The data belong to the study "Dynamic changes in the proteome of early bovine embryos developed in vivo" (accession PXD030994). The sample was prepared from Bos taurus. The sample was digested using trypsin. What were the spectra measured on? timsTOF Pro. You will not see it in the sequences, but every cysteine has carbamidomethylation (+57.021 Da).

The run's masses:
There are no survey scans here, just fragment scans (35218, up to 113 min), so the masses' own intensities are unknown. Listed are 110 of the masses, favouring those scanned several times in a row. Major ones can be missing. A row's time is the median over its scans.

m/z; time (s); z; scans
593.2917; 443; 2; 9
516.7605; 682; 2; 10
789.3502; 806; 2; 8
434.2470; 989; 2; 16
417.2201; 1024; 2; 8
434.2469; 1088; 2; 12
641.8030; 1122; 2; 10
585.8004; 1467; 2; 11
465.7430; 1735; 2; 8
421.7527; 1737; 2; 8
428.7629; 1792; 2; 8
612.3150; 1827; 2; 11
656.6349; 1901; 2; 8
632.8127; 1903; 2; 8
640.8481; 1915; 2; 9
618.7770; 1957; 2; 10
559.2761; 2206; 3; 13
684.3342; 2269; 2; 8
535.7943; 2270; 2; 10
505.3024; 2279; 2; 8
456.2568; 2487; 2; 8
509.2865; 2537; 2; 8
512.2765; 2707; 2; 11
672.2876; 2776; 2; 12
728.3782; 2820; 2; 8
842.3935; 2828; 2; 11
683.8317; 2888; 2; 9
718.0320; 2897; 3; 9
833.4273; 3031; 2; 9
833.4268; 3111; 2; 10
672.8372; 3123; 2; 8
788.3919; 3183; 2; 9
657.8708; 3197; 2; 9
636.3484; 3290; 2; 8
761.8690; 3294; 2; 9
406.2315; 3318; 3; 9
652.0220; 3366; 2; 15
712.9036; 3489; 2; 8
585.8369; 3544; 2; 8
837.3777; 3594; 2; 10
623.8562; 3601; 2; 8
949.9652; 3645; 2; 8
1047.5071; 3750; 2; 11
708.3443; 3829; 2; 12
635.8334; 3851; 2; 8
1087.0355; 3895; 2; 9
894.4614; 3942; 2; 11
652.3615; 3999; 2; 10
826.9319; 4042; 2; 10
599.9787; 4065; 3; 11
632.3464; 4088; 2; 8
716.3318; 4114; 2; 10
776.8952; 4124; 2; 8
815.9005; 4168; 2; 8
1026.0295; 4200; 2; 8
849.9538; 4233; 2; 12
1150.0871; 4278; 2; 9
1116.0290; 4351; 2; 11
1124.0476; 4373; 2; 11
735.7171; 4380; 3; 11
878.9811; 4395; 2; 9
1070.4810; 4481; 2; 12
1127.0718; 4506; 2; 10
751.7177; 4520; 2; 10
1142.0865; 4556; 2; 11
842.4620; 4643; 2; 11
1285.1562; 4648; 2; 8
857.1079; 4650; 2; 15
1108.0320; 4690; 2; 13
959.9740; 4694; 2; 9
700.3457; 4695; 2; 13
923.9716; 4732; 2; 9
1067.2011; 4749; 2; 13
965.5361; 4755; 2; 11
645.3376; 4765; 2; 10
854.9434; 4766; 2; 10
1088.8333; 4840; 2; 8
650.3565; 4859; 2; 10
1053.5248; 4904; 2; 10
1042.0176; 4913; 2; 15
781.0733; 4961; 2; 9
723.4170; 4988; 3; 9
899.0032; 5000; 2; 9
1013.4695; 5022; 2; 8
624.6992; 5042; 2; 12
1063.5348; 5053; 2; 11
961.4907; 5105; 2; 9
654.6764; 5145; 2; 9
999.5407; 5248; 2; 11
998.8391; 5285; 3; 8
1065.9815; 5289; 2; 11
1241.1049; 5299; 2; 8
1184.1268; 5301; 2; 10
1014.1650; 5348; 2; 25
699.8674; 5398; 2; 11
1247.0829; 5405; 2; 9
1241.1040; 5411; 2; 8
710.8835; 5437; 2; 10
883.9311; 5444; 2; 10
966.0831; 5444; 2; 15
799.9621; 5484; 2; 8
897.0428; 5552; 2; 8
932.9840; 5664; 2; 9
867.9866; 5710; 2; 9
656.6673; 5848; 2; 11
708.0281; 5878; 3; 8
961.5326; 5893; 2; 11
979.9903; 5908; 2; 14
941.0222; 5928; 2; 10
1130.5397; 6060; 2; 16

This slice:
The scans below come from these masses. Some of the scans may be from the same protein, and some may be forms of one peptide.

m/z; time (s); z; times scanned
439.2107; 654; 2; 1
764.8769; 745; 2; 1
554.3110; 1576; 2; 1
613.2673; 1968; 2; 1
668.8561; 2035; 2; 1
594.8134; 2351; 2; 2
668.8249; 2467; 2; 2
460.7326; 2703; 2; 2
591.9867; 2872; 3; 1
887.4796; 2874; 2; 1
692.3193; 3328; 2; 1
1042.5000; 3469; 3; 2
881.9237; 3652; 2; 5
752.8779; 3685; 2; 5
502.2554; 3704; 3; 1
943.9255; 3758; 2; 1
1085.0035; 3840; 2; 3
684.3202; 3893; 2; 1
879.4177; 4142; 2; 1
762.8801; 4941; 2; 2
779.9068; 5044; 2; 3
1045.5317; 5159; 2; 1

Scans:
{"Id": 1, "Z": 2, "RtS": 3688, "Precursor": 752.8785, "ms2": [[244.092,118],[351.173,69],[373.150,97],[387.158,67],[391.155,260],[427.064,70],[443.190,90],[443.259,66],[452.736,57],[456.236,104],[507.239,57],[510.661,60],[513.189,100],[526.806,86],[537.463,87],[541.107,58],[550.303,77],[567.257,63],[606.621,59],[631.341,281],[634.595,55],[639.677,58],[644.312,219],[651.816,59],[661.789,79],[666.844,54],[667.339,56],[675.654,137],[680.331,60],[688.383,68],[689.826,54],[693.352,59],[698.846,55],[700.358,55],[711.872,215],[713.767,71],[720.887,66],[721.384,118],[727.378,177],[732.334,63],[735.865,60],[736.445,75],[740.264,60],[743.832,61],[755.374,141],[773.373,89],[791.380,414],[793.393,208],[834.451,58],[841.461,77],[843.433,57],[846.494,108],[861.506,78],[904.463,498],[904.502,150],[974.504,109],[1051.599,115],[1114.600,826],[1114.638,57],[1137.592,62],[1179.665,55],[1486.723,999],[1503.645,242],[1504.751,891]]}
Top candidate: QDFPIIFHGVM[Oxidation]GK, probability 0.99
Annotation:
y3 351.173
y6 644.312
y7 791.380
y8 904.463
y8^2 452.736
y10 1114.600
y11^2 631.341
b2 244.092
b3 391.155
y5-64 443.259
y7-64 727.378
y12-17^2 680.331
b3-18 373.150
b7-18 843.433
prec 1504.751

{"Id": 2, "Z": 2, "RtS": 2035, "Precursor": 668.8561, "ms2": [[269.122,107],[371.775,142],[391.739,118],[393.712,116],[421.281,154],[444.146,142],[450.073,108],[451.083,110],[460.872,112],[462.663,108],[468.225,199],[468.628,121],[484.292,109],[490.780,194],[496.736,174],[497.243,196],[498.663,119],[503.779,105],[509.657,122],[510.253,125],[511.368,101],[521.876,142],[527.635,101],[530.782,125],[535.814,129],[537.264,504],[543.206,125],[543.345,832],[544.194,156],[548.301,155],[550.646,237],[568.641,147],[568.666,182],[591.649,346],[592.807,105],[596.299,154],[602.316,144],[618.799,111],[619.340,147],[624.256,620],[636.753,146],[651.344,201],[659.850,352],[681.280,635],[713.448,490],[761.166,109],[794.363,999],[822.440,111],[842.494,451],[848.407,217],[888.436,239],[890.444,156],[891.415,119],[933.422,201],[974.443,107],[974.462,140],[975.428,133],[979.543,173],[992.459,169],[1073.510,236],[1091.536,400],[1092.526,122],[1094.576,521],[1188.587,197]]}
Top candidate: LEDHEGLPTVVK, probability 0.99
Annotation:
y5 543.345
y7 713.448
y8 842.494
y9 979.543
y10 1094.576
b5 624.256
b6 681.280
b7 794.363
b8 891.415
b9 992.459
b9^2 496.736
b10 1091.536
b9-18 974.462
b10-18 1073.510
b10-18^2 537.264
prec-18^2 659.850
b9^2 iso1 497.243

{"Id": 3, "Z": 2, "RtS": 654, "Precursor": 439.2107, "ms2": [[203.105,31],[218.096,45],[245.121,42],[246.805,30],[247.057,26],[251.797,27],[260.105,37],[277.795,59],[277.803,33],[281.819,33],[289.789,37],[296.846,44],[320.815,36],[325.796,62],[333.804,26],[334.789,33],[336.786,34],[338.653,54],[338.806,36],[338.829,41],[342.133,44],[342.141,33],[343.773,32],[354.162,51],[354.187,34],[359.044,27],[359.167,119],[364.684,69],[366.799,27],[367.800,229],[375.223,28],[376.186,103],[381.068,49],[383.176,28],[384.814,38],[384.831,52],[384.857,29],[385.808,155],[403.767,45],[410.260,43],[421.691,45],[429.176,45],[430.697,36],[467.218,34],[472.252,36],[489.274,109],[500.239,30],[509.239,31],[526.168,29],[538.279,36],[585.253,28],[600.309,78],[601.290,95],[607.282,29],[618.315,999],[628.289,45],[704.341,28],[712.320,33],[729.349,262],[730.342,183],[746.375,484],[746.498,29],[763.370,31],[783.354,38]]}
Top candidate: no confident match

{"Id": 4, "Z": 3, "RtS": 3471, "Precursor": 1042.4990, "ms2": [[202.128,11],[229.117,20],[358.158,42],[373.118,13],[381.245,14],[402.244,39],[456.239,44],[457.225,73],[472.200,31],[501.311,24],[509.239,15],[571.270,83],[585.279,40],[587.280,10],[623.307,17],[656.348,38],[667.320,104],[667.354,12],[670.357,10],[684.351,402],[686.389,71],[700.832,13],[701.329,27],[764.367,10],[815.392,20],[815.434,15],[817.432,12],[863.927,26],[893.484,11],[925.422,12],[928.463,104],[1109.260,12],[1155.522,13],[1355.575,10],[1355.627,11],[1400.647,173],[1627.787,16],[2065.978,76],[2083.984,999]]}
Top candidate: EVTSHFQVTLNDIQLQMEQHNERNSK, probability 0.60 / other, probability 0.40
Annotation:
y9^2 571.270
y11 1400.647
y11^2 700.832
b2 229.117
b6 701.329
b8 928.463

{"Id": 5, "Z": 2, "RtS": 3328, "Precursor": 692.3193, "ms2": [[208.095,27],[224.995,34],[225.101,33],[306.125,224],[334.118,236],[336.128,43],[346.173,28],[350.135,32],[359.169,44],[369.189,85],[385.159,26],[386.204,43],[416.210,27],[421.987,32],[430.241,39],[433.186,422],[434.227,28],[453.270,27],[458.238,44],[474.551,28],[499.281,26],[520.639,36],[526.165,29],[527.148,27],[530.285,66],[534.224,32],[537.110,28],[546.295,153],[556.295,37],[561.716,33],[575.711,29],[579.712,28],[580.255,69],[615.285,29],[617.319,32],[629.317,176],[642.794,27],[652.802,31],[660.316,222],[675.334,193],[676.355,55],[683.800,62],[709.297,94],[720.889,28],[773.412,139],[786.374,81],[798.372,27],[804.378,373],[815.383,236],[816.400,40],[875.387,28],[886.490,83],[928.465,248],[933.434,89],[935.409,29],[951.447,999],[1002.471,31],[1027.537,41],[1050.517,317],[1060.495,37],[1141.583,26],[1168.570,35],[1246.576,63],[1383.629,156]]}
Top candidate: M[Oxidation]WVFEETVNGR, probability 0.99
Annotation:
y5 546.295
y6 675.334
y7 804.378
y8 951.447
y9 1050.517
b2 334.118
b3 433.186
b4 580.255
b5 709.297
y7-18 786.374
y8-18 933.434
b3-64 369.189
b7-64 875.387
a2 306.125
prec-64^2 660.316
prec-17^2 683.800
prec 1383.629

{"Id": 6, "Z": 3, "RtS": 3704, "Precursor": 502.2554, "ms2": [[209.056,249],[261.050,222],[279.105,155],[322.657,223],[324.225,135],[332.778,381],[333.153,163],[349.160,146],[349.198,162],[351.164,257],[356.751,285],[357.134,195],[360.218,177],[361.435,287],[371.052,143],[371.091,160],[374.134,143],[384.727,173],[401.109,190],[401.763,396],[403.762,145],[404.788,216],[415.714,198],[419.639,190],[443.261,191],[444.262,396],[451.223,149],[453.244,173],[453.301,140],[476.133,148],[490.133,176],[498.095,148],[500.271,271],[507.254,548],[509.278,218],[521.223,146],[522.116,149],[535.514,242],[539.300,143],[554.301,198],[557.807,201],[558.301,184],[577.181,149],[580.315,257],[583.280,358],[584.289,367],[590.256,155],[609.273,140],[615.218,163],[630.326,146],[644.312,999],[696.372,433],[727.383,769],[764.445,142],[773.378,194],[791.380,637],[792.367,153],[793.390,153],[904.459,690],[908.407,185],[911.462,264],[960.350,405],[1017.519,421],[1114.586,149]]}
Same neutral mass as scan 1, at another charge and at about the same time. Recurring here: scan 1's y3, y6, y7, y8 and y10.
Top candidate: QDFPIIFHGVM[Oxidation]GK, probability 0.99
Annotation:
y3 351.164
y5 507.254
y6 644.312
y6^2 322.657
y7 791.380
y8 904.459
y9^2 509.278
y10 1114.586
y10^2 557.807
y3-18 333.153
y6-64 580.315
y7-64 727.383
b3-17 374.134
b5-18 583.280
b6-18 696.372
int PII 324.225

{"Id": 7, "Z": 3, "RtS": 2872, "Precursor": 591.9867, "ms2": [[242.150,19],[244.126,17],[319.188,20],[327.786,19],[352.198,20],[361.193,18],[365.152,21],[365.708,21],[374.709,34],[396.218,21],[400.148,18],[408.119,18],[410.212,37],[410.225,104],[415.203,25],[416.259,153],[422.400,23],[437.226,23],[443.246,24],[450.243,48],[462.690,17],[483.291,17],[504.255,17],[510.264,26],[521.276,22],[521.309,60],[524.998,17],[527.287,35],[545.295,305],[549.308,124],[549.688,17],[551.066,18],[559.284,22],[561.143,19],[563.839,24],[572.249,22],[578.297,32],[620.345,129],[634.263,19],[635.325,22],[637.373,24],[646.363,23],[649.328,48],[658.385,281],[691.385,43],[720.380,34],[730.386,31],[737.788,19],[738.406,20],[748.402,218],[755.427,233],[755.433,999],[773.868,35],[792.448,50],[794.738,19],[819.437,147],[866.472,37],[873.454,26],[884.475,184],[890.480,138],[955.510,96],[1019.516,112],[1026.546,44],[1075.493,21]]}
Top candidate: LQHAVAQAAEPLEGALR, probability 0.99
Annotation:
y4 416.259
y5 545.295
y6 658.385
y7 755.433
y8 884.475
y9 955.510
y10 1026.546
b2 242.150
b4 450.243
b5 549.308
b6 620.345
b7 748.402
b7^2 374.709
b8 819.437
b8^2 410.225
b9 890.480
b10 1019.516
b10^2 510.264
y5-18 527.287
y7-17 738.406
y8-18 866.472
b3-18 361.193
b7-18 730.386
b9-17 873.454
b9-17^2 437.226

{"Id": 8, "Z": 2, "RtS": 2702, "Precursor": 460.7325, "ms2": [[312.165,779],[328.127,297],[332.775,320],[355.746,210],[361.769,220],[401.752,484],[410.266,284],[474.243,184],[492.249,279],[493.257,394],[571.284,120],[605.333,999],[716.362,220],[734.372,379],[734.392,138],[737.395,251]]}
Top candidate: WELYPGR, probability 0.98
Annotation:
y4 492.249
y5 605.333
y6 734.392
y3-17 312.165
y4-18 474.243
y6-18 716.362

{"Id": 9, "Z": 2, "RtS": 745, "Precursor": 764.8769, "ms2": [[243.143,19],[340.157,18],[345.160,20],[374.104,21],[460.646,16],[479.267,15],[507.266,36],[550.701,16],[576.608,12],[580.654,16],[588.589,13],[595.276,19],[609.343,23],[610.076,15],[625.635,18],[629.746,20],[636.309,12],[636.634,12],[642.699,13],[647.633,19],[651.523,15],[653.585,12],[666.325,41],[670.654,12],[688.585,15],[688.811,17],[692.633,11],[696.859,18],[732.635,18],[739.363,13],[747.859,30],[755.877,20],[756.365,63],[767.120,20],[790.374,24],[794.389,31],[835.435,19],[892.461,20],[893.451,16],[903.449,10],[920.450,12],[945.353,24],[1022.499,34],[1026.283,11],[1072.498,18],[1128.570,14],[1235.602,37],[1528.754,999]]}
Top candidate: HGVNVEVQGPHEAR, probability 0.90
Annotation:
y6 666.325
y7 794.389
y8 893.451
y9 1022.499
y11 1235.602
b5 507.266
b6 636.309
b9 920.450
a5 479.267
a9 892.461
prec-18^2 755.877
prec-17^2 756.365
prec 1528.754

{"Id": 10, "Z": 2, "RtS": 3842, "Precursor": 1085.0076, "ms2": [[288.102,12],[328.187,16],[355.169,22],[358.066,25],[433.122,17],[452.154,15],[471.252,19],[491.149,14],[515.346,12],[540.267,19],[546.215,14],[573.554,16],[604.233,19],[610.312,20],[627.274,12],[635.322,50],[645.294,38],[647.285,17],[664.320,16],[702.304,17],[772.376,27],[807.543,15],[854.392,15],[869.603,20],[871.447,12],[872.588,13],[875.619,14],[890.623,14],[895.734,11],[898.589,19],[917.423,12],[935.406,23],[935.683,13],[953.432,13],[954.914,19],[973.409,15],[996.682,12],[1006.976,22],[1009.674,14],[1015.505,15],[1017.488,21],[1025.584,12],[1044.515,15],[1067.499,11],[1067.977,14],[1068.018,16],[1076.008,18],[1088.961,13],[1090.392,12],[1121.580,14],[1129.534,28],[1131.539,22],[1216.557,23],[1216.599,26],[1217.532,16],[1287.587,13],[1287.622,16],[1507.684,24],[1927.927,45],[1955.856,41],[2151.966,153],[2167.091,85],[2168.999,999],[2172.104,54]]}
Top candidate: IVDNGYGYASNGSVYFDTVK, probability 0.90
Annotation:
y6 772.376
y7 871.447
y9 1015.505
y10 1129.534
y11 1216.599
y12 1287.622
y14 1507.684
b3 328.187
b9 953.432
y12-18^2 635.322
b6-17 645.294
b7-17 702.304
prec-18^2 1076.008
prec 2168.999

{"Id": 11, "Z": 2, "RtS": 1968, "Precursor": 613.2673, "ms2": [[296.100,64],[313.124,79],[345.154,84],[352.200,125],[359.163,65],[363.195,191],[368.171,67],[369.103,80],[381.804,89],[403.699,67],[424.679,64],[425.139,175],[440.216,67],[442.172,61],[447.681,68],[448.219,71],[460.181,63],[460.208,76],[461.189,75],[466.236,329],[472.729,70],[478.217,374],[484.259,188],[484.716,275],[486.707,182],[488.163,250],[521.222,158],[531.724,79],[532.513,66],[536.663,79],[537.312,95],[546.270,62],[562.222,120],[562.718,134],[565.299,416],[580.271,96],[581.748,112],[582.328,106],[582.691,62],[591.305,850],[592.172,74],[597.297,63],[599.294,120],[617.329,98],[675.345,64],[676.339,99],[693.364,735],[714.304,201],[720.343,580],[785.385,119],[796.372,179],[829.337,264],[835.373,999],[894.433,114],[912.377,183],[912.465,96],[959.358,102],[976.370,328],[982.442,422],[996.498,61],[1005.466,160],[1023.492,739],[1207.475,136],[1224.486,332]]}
Top candidate: ENFDELDTSR, probability 0.99
Annotation:
y3 363.195
y4 478.217
y5 591.305
y6 720.343
y7 835.373
y8 982.442
y4-18 460.208
y4-17 461.189

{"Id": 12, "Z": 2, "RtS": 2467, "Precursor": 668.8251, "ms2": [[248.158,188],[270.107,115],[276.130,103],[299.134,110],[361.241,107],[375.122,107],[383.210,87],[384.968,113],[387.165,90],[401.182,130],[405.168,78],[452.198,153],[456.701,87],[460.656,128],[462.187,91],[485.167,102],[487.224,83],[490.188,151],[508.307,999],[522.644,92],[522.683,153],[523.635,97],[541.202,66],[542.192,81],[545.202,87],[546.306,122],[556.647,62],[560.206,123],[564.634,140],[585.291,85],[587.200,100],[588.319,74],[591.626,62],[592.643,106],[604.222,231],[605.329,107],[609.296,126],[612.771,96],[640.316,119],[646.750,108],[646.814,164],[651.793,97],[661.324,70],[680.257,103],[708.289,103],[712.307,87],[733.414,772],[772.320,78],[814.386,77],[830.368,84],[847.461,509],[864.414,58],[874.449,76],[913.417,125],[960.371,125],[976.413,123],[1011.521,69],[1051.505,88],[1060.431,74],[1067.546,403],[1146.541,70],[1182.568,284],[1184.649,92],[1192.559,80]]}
Top candidate: GPDGYNPQFITK, probability 0.99
Annotation:
y2 248.158
y3 361.241
y4 508.307
y6 733.414
y7 847.461
y9 1067.546
y10 1182.568
y11^2 640.316
b3 270.107
b5 490.188
b6 604.222
b9 976.413
b6-17 587.200
int QF 276.130
int NPQF 487.224

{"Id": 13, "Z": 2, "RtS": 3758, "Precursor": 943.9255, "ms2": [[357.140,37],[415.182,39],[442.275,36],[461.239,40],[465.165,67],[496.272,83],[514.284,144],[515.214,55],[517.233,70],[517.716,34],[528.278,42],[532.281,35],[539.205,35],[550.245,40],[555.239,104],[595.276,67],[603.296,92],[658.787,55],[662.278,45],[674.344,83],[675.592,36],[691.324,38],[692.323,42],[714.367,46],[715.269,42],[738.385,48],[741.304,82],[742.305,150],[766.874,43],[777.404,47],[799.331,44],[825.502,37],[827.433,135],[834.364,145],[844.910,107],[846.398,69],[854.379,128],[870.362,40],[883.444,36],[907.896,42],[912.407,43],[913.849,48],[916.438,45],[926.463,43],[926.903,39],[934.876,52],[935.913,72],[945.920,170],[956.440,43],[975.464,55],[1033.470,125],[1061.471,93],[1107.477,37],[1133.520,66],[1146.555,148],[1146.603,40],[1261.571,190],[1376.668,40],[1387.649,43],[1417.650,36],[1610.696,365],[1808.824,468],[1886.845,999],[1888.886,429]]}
Top candidate: LYYDGELQACADVVDR, probability 0.90
Annotation:
y5 603.296
y6 674.344
y7 834.364
y9 1033.470
y9^2 517.233
y10 1146.555
y14 1610.696
b4 555.239
b6 741.304
b7 854.379
prec 1886.845

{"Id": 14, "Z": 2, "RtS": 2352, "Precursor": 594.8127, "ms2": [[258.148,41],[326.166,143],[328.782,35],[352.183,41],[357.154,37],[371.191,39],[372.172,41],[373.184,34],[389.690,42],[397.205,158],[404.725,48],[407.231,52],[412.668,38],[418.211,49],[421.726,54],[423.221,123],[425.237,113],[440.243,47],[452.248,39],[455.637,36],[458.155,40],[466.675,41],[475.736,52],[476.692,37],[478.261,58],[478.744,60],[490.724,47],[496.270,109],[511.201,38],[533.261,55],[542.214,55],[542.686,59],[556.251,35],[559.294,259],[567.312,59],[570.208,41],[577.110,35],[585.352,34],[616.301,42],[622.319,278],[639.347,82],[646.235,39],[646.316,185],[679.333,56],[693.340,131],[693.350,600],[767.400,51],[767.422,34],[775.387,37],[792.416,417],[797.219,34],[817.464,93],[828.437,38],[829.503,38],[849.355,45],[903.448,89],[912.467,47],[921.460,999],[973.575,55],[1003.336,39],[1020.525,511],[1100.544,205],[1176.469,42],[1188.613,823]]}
Top candidate: APVEVAAQFEK, probability 0.99
Annotation:
y3 423.221
y5 622.319
y6 693.350
y7 792.416
y8 921.460
y9 1020.525
y10^2 559.294
b4 397.205
b5 496.270
b6 567.312
y4-18 533.261
y7-17 775.387
y8-18 903.448
y10-17 1100.544
b5-18 478.261
prec 1188.613
int PVE 326.166
int EVAA 371.191
int PVEV 425.237

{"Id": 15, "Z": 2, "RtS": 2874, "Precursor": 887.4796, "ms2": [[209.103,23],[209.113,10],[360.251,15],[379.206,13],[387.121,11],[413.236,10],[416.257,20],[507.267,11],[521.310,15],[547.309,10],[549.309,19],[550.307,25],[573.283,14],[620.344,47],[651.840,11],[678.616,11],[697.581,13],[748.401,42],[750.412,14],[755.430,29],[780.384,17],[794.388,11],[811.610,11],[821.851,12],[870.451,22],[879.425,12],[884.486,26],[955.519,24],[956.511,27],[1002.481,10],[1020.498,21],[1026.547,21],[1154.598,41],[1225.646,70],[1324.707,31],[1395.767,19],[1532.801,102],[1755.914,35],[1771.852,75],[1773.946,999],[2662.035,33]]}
Same neutral mass as scan 7, at another charge and at about the same time. Recurring here: that scan's b5, b6, b7, y4, y7, y8, y9 and y10.
Top candidate: LQHAVAQAAEPLEGALR, probability 0.99
Annotation:
y4 416.257
y7 755.430
y8 884.486
y9 955.519
y10 1026.547
y11 1154.598
y12 1225.646
y13 1324.707
y15 1532.801
b3 379.206
b5 549.309
b6 620.344
b7 748.401
b10-17 1002.481
prec 1773.946

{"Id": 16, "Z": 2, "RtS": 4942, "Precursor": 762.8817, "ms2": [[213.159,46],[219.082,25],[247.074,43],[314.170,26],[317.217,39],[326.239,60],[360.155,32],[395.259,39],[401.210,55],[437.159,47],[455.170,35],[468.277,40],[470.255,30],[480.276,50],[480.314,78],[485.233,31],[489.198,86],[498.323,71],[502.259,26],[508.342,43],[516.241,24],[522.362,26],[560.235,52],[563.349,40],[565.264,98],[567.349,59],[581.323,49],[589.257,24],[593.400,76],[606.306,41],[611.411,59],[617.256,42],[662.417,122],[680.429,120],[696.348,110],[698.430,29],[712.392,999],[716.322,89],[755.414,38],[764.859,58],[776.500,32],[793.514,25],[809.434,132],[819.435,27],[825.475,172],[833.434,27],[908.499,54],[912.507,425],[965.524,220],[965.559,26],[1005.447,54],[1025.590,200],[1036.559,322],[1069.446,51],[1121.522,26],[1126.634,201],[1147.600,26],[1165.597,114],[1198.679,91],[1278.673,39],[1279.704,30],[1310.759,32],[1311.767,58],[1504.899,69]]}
Top candidate: DMLEAGVLDTYLGK, probability 0.99
Annotation:
y3 317.217
y4 480.276
y5 581.323
y6 696.348
y7 809.434
y8 908.499
y9 965.524
y10 1036.559
y11 1165.597
y12 1278.673
b2 247.074
b3 360.155
b4 489.198
b5 560.235
b6 617.256
b7 716.322
y11-18 1147.600
a2 219.082
a6 589.257
int LEA 314.170
Likely co-fragmented peptide: VLLATLSIPITPER (2+), giving b2 213.159, b3 326.239, y3 401.210, b5 498.323, y4 502.259, b6 611.411, y6 712.392, y7 825.475, y8 912.507, y9 1025.590, y10 1126.634, y12 1310.759

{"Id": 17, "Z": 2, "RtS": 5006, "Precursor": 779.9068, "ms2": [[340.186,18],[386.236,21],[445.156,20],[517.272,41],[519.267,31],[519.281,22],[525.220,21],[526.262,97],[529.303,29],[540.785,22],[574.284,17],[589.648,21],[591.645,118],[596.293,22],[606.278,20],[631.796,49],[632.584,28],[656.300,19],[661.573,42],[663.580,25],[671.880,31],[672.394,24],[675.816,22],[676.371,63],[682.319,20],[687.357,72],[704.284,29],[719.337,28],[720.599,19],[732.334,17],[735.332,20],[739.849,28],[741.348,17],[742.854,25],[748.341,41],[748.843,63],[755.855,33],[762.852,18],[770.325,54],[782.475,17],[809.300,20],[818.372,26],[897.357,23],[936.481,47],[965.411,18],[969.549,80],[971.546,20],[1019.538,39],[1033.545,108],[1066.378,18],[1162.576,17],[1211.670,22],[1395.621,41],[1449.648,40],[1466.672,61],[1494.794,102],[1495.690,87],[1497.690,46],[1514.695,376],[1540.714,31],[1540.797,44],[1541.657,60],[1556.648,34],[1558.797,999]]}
Top candidate: WPLEPM[Oxidation]LFPVASR, probability 0.90
Annotation:
y5 529.303
y6 676.371
y8 936.481
y9 1033.545
y9^2 517.272
y10 1162.576
b4 526.262
y11-64 1211.670
prec 1558.797

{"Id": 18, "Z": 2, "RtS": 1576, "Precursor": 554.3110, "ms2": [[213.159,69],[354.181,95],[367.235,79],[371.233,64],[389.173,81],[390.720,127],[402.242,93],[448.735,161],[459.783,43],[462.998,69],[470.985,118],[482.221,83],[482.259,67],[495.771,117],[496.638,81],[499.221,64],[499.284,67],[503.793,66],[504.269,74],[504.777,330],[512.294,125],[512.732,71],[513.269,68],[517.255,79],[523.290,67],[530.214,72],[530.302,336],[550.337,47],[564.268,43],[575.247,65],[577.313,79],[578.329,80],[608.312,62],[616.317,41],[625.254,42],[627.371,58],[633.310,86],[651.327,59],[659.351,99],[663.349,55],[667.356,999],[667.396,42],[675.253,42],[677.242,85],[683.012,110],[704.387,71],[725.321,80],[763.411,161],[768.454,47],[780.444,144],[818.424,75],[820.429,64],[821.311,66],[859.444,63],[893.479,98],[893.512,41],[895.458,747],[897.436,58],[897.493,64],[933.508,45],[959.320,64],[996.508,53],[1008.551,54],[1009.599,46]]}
Top candidate: VLDIHQNLR, probability 0.99
Annotation:
y3 402.242
y4 530.302
y5 667.356
y6 780.444
y6^2 390.720
y7 895.458
y8 1008.551
y8^2 504.777
b2 213.159
b5 578.329
b7 820.429
b8 933.508
y4-18 512.294
y4-17 513.269
y6-17 763.411
y8-18^2 495.771

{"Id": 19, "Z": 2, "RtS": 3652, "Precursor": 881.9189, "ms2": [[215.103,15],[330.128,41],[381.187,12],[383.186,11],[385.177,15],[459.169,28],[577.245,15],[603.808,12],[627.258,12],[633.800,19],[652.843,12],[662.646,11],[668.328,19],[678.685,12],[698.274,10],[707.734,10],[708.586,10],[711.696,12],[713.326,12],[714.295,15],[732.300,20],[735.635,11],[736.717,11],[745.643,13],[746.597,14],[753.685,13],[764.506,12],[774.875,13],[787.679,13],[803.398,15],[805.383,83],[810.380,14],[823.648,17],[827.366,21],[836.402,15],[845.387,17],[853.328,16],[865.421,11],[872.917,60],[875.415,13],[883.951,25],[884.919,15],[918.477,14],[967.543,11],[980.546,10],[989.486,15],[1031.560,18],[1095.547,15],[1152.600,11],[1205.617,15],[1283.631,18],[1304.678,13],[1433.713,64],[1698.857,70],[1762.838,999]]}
Top candidate: DVDEVSSLLHTSVM[Oxidation]SK, probability 0.99
Annotation:
y3 381.187
y6 668.328
y7 805.383
y8 918.477
y9 1031.560
y11 1205.617
y12 1304.678
y12^2 652.843
y13 1433.713
y14^2 774.875
b2 215.103
b3 330.128
b4 459.169
b7 732.300
b8 845.387
b10 1095.547
b12 1283.631
b6-18 627.258
b7-18 714.295
b8-18 827.366
prec-18^2 872.917
prec 1762.838

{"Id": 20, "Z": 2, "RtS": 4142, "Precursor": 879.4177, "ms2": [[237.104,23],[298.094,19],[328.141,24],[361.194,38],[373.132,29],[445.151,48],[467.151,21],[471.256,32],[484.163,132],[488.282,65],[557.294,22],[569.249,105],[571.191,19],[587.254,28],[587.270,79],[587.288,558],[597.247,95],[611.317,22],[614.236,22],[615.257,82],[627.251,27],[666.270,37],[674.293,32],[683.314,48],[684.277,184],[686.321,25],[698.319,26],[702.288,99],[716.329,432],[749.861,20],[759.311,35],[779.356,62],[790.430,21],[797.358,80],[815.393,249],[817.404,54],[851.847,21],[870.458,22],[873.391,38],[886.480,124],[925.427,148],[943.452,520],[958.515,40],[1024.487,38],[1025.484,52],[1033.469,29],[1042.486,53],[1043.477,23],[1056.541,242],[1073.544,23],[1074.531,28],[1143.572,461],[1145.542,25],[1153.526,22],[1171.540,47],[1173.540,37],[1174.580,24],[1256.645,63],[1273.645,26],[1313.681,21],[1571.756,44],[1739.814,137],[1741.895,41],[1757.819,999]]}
Top candidate: EGEEGLSLQVEPEWR, probability 0.99
Annotation:
y2 361.194
y4 587.288
y5 716.329
y6 815.393
y7 943.452
y8 1056.541
y9 1143.572
y10 1256.645
y11 1313.681
y13 1571.756
b4 445.151
b6 615.257
b7 702.288
b10 1042.486
b11 1171.540
y5-18 698.319
b5-18 484.163
b6-18 597.247
b7-18 684.277
b8-18 797.358
b9-18 925.427
b10-18 1024.487
b10-17 1025.484
b11-18 1153.526
a7 674.293
prec 1757.819
int GEEG 373.132

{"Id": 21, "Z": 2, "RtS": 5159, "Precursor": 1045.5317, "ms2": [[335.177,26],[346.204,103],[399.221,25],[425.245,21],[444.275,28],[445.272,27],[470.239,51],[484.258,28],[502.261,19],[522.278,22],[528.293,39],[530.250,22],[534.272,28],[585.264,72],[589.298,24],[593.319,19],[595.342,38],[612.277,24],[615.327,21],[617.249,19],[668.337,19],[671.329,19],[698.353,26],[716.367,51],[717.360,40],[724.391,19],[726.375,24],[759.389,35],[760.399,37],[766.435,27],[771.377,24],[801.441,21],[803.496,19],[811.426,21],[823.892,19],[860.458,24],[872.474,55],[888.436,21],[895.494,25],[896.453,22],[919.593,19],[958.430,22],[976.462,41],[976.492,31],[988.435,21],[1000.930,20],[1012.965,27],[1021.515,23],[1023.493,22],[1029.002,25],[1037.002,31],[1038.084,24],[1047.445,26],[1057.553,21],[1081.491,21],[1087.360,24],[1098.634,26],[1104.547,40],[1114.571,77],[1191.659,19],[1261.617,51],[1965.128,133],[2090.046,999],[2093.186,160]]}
Top candidate: MGIDISVLM[Oxidation]GANIANEVAAGK, probability 0.90
Annotation:
y4 346.204
y5 445.272
y8 759.389
y9 872.474
y11 1057.553
y12 1114.571
y13 1261.617
b5 530.250
b7 716.367
b9 976.492
b11 1104.547
y7-17 671.329
b7-18 698.353
b8-18 811.426
a5 502.261
prec-17^2 1037.002
prec 2090.046

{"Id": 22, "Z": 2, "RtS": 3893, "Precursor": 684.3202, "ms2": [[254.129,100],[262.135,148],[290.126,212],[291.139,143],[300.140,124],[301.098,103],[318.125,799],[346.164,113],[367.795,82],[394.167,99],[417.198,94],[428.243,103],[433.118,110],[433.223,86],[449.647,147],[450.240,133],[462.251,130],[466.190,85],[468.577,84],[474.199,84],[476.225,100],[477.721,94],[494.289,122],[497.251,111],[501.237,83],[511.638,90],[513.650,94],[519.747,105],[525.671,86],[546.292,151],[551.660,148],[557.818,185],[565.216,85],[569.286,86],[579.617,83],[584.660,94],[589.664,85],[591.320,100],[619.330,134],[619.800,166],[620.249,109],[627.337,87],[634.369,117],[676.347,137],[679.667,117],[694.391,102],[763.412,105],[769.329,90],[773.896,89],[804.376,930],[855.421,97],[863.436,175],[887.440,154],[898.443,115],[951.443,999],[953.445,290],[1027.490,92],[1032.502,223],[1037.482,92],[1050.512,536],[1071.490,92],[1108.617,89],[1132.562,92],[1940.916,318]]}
Relative to scan 5, the neutral mass is about 16.00 Da lighter. Shared peaks include that scan's y5, y7, y8 and y9. Moved by the same mass: that scan's b2 to 318.125.
Top candidate: MWVFEETVNGR, probability 0.90
Annotation:
y5 546.292
y7 804.376
y8 951.443
y8^2 476.225
y9 1050.512
b2 318.125
y9-18 1032.502
a2 290.126

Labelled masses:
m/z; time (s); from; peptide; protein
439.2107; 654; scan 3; unassigned; -
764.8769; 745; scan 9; HGVNVEVQGPHEAR; MOV10
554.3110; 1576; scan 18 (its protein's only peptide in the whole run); VLDIHQNLR; EPM2AIP1 (rests on one peptide)
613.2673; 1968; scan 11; ENFDELDTSR; TUBG1
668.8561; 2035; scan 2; LEDHEGLPTVVK; CARS1
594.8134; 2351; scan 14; APVEVAAQFEK; CARS1
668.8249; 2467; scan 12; GPDGYNPQFITK; MOV10
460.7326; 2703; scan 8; WELYPGR; TCL1B
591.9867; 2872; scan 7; LQHAVAQAAEPLEGALR; CARS1
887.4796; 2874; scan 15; LQHAVAQAAEPLEGALR; CARS1
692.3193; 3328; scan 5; M[Oxidation]WVFEETVNGR; GPD1L
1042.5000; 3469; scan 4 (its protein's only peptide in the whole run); EVTSHFQVTLNDIQLQMEQHNERNSK (uncertain); TXLNA, if the peptide is right (rests on one peptide)
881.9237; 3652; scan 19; DVDEVSSLLHTSVM[Oxidation]SK; CCT8
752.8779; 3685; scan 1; QDFPIIFHGVM[Oxidation]GK; MOV10
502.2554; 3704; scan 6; QDFPIIFHGVM[Oxidation]GK; MOV10
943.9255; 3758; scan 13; LYYDGELQACADVVDR; MOV10
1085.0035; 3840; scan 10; IVDNGYGYASNGSVYFDTVK; CARS1
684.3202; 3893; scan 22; MWVFEETVNGR; GPD1L
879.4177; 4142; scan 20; EGEEGLSLQVEPEWR; MOV10
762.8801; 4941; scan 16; DMLEAGVLDTYLGK; CCT8
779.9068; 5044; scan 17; WPLEPM[Oxidation]LFPVASR; MOV10
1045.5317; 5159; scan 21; MGIDISVLM[Oxidation]GANIANEVAAGK; GPD1L

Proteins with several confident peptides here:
- Scans 1, 6, 9, 12, 13, 17 and 20: 6 peptides of Putative helicase MOV-10 (MOV10, Q0V8H6). These scans cover residues 122-135, 467-479, 716-727, 745-760, 772-784 and 986-1000 of its 1003 residues.
- Scans 2, 7, 10, 14 and 15: 4 peptides of Cysteine--tRNA ligase, cytoplasmic (CARS1, A4FUC8). These scans cover residues 239-255, 339-358, 556-566 and 713-724 of its 832 residues.
- Scans 5, 21 and 22: 2 peptides of Glycerol-3-phosphate dehydrogenase [NAD(+)] (GPD1L, A6QQR7). These scans cover residues 40-50 and 142-162 of its 351 residues.
- Scans 16 and 19: 2 peptides of T-complex protein 1 subunit theta (CCT8, Q3ZCI9). These scans cover residues 156-171 and 491-504 of its 548 residues.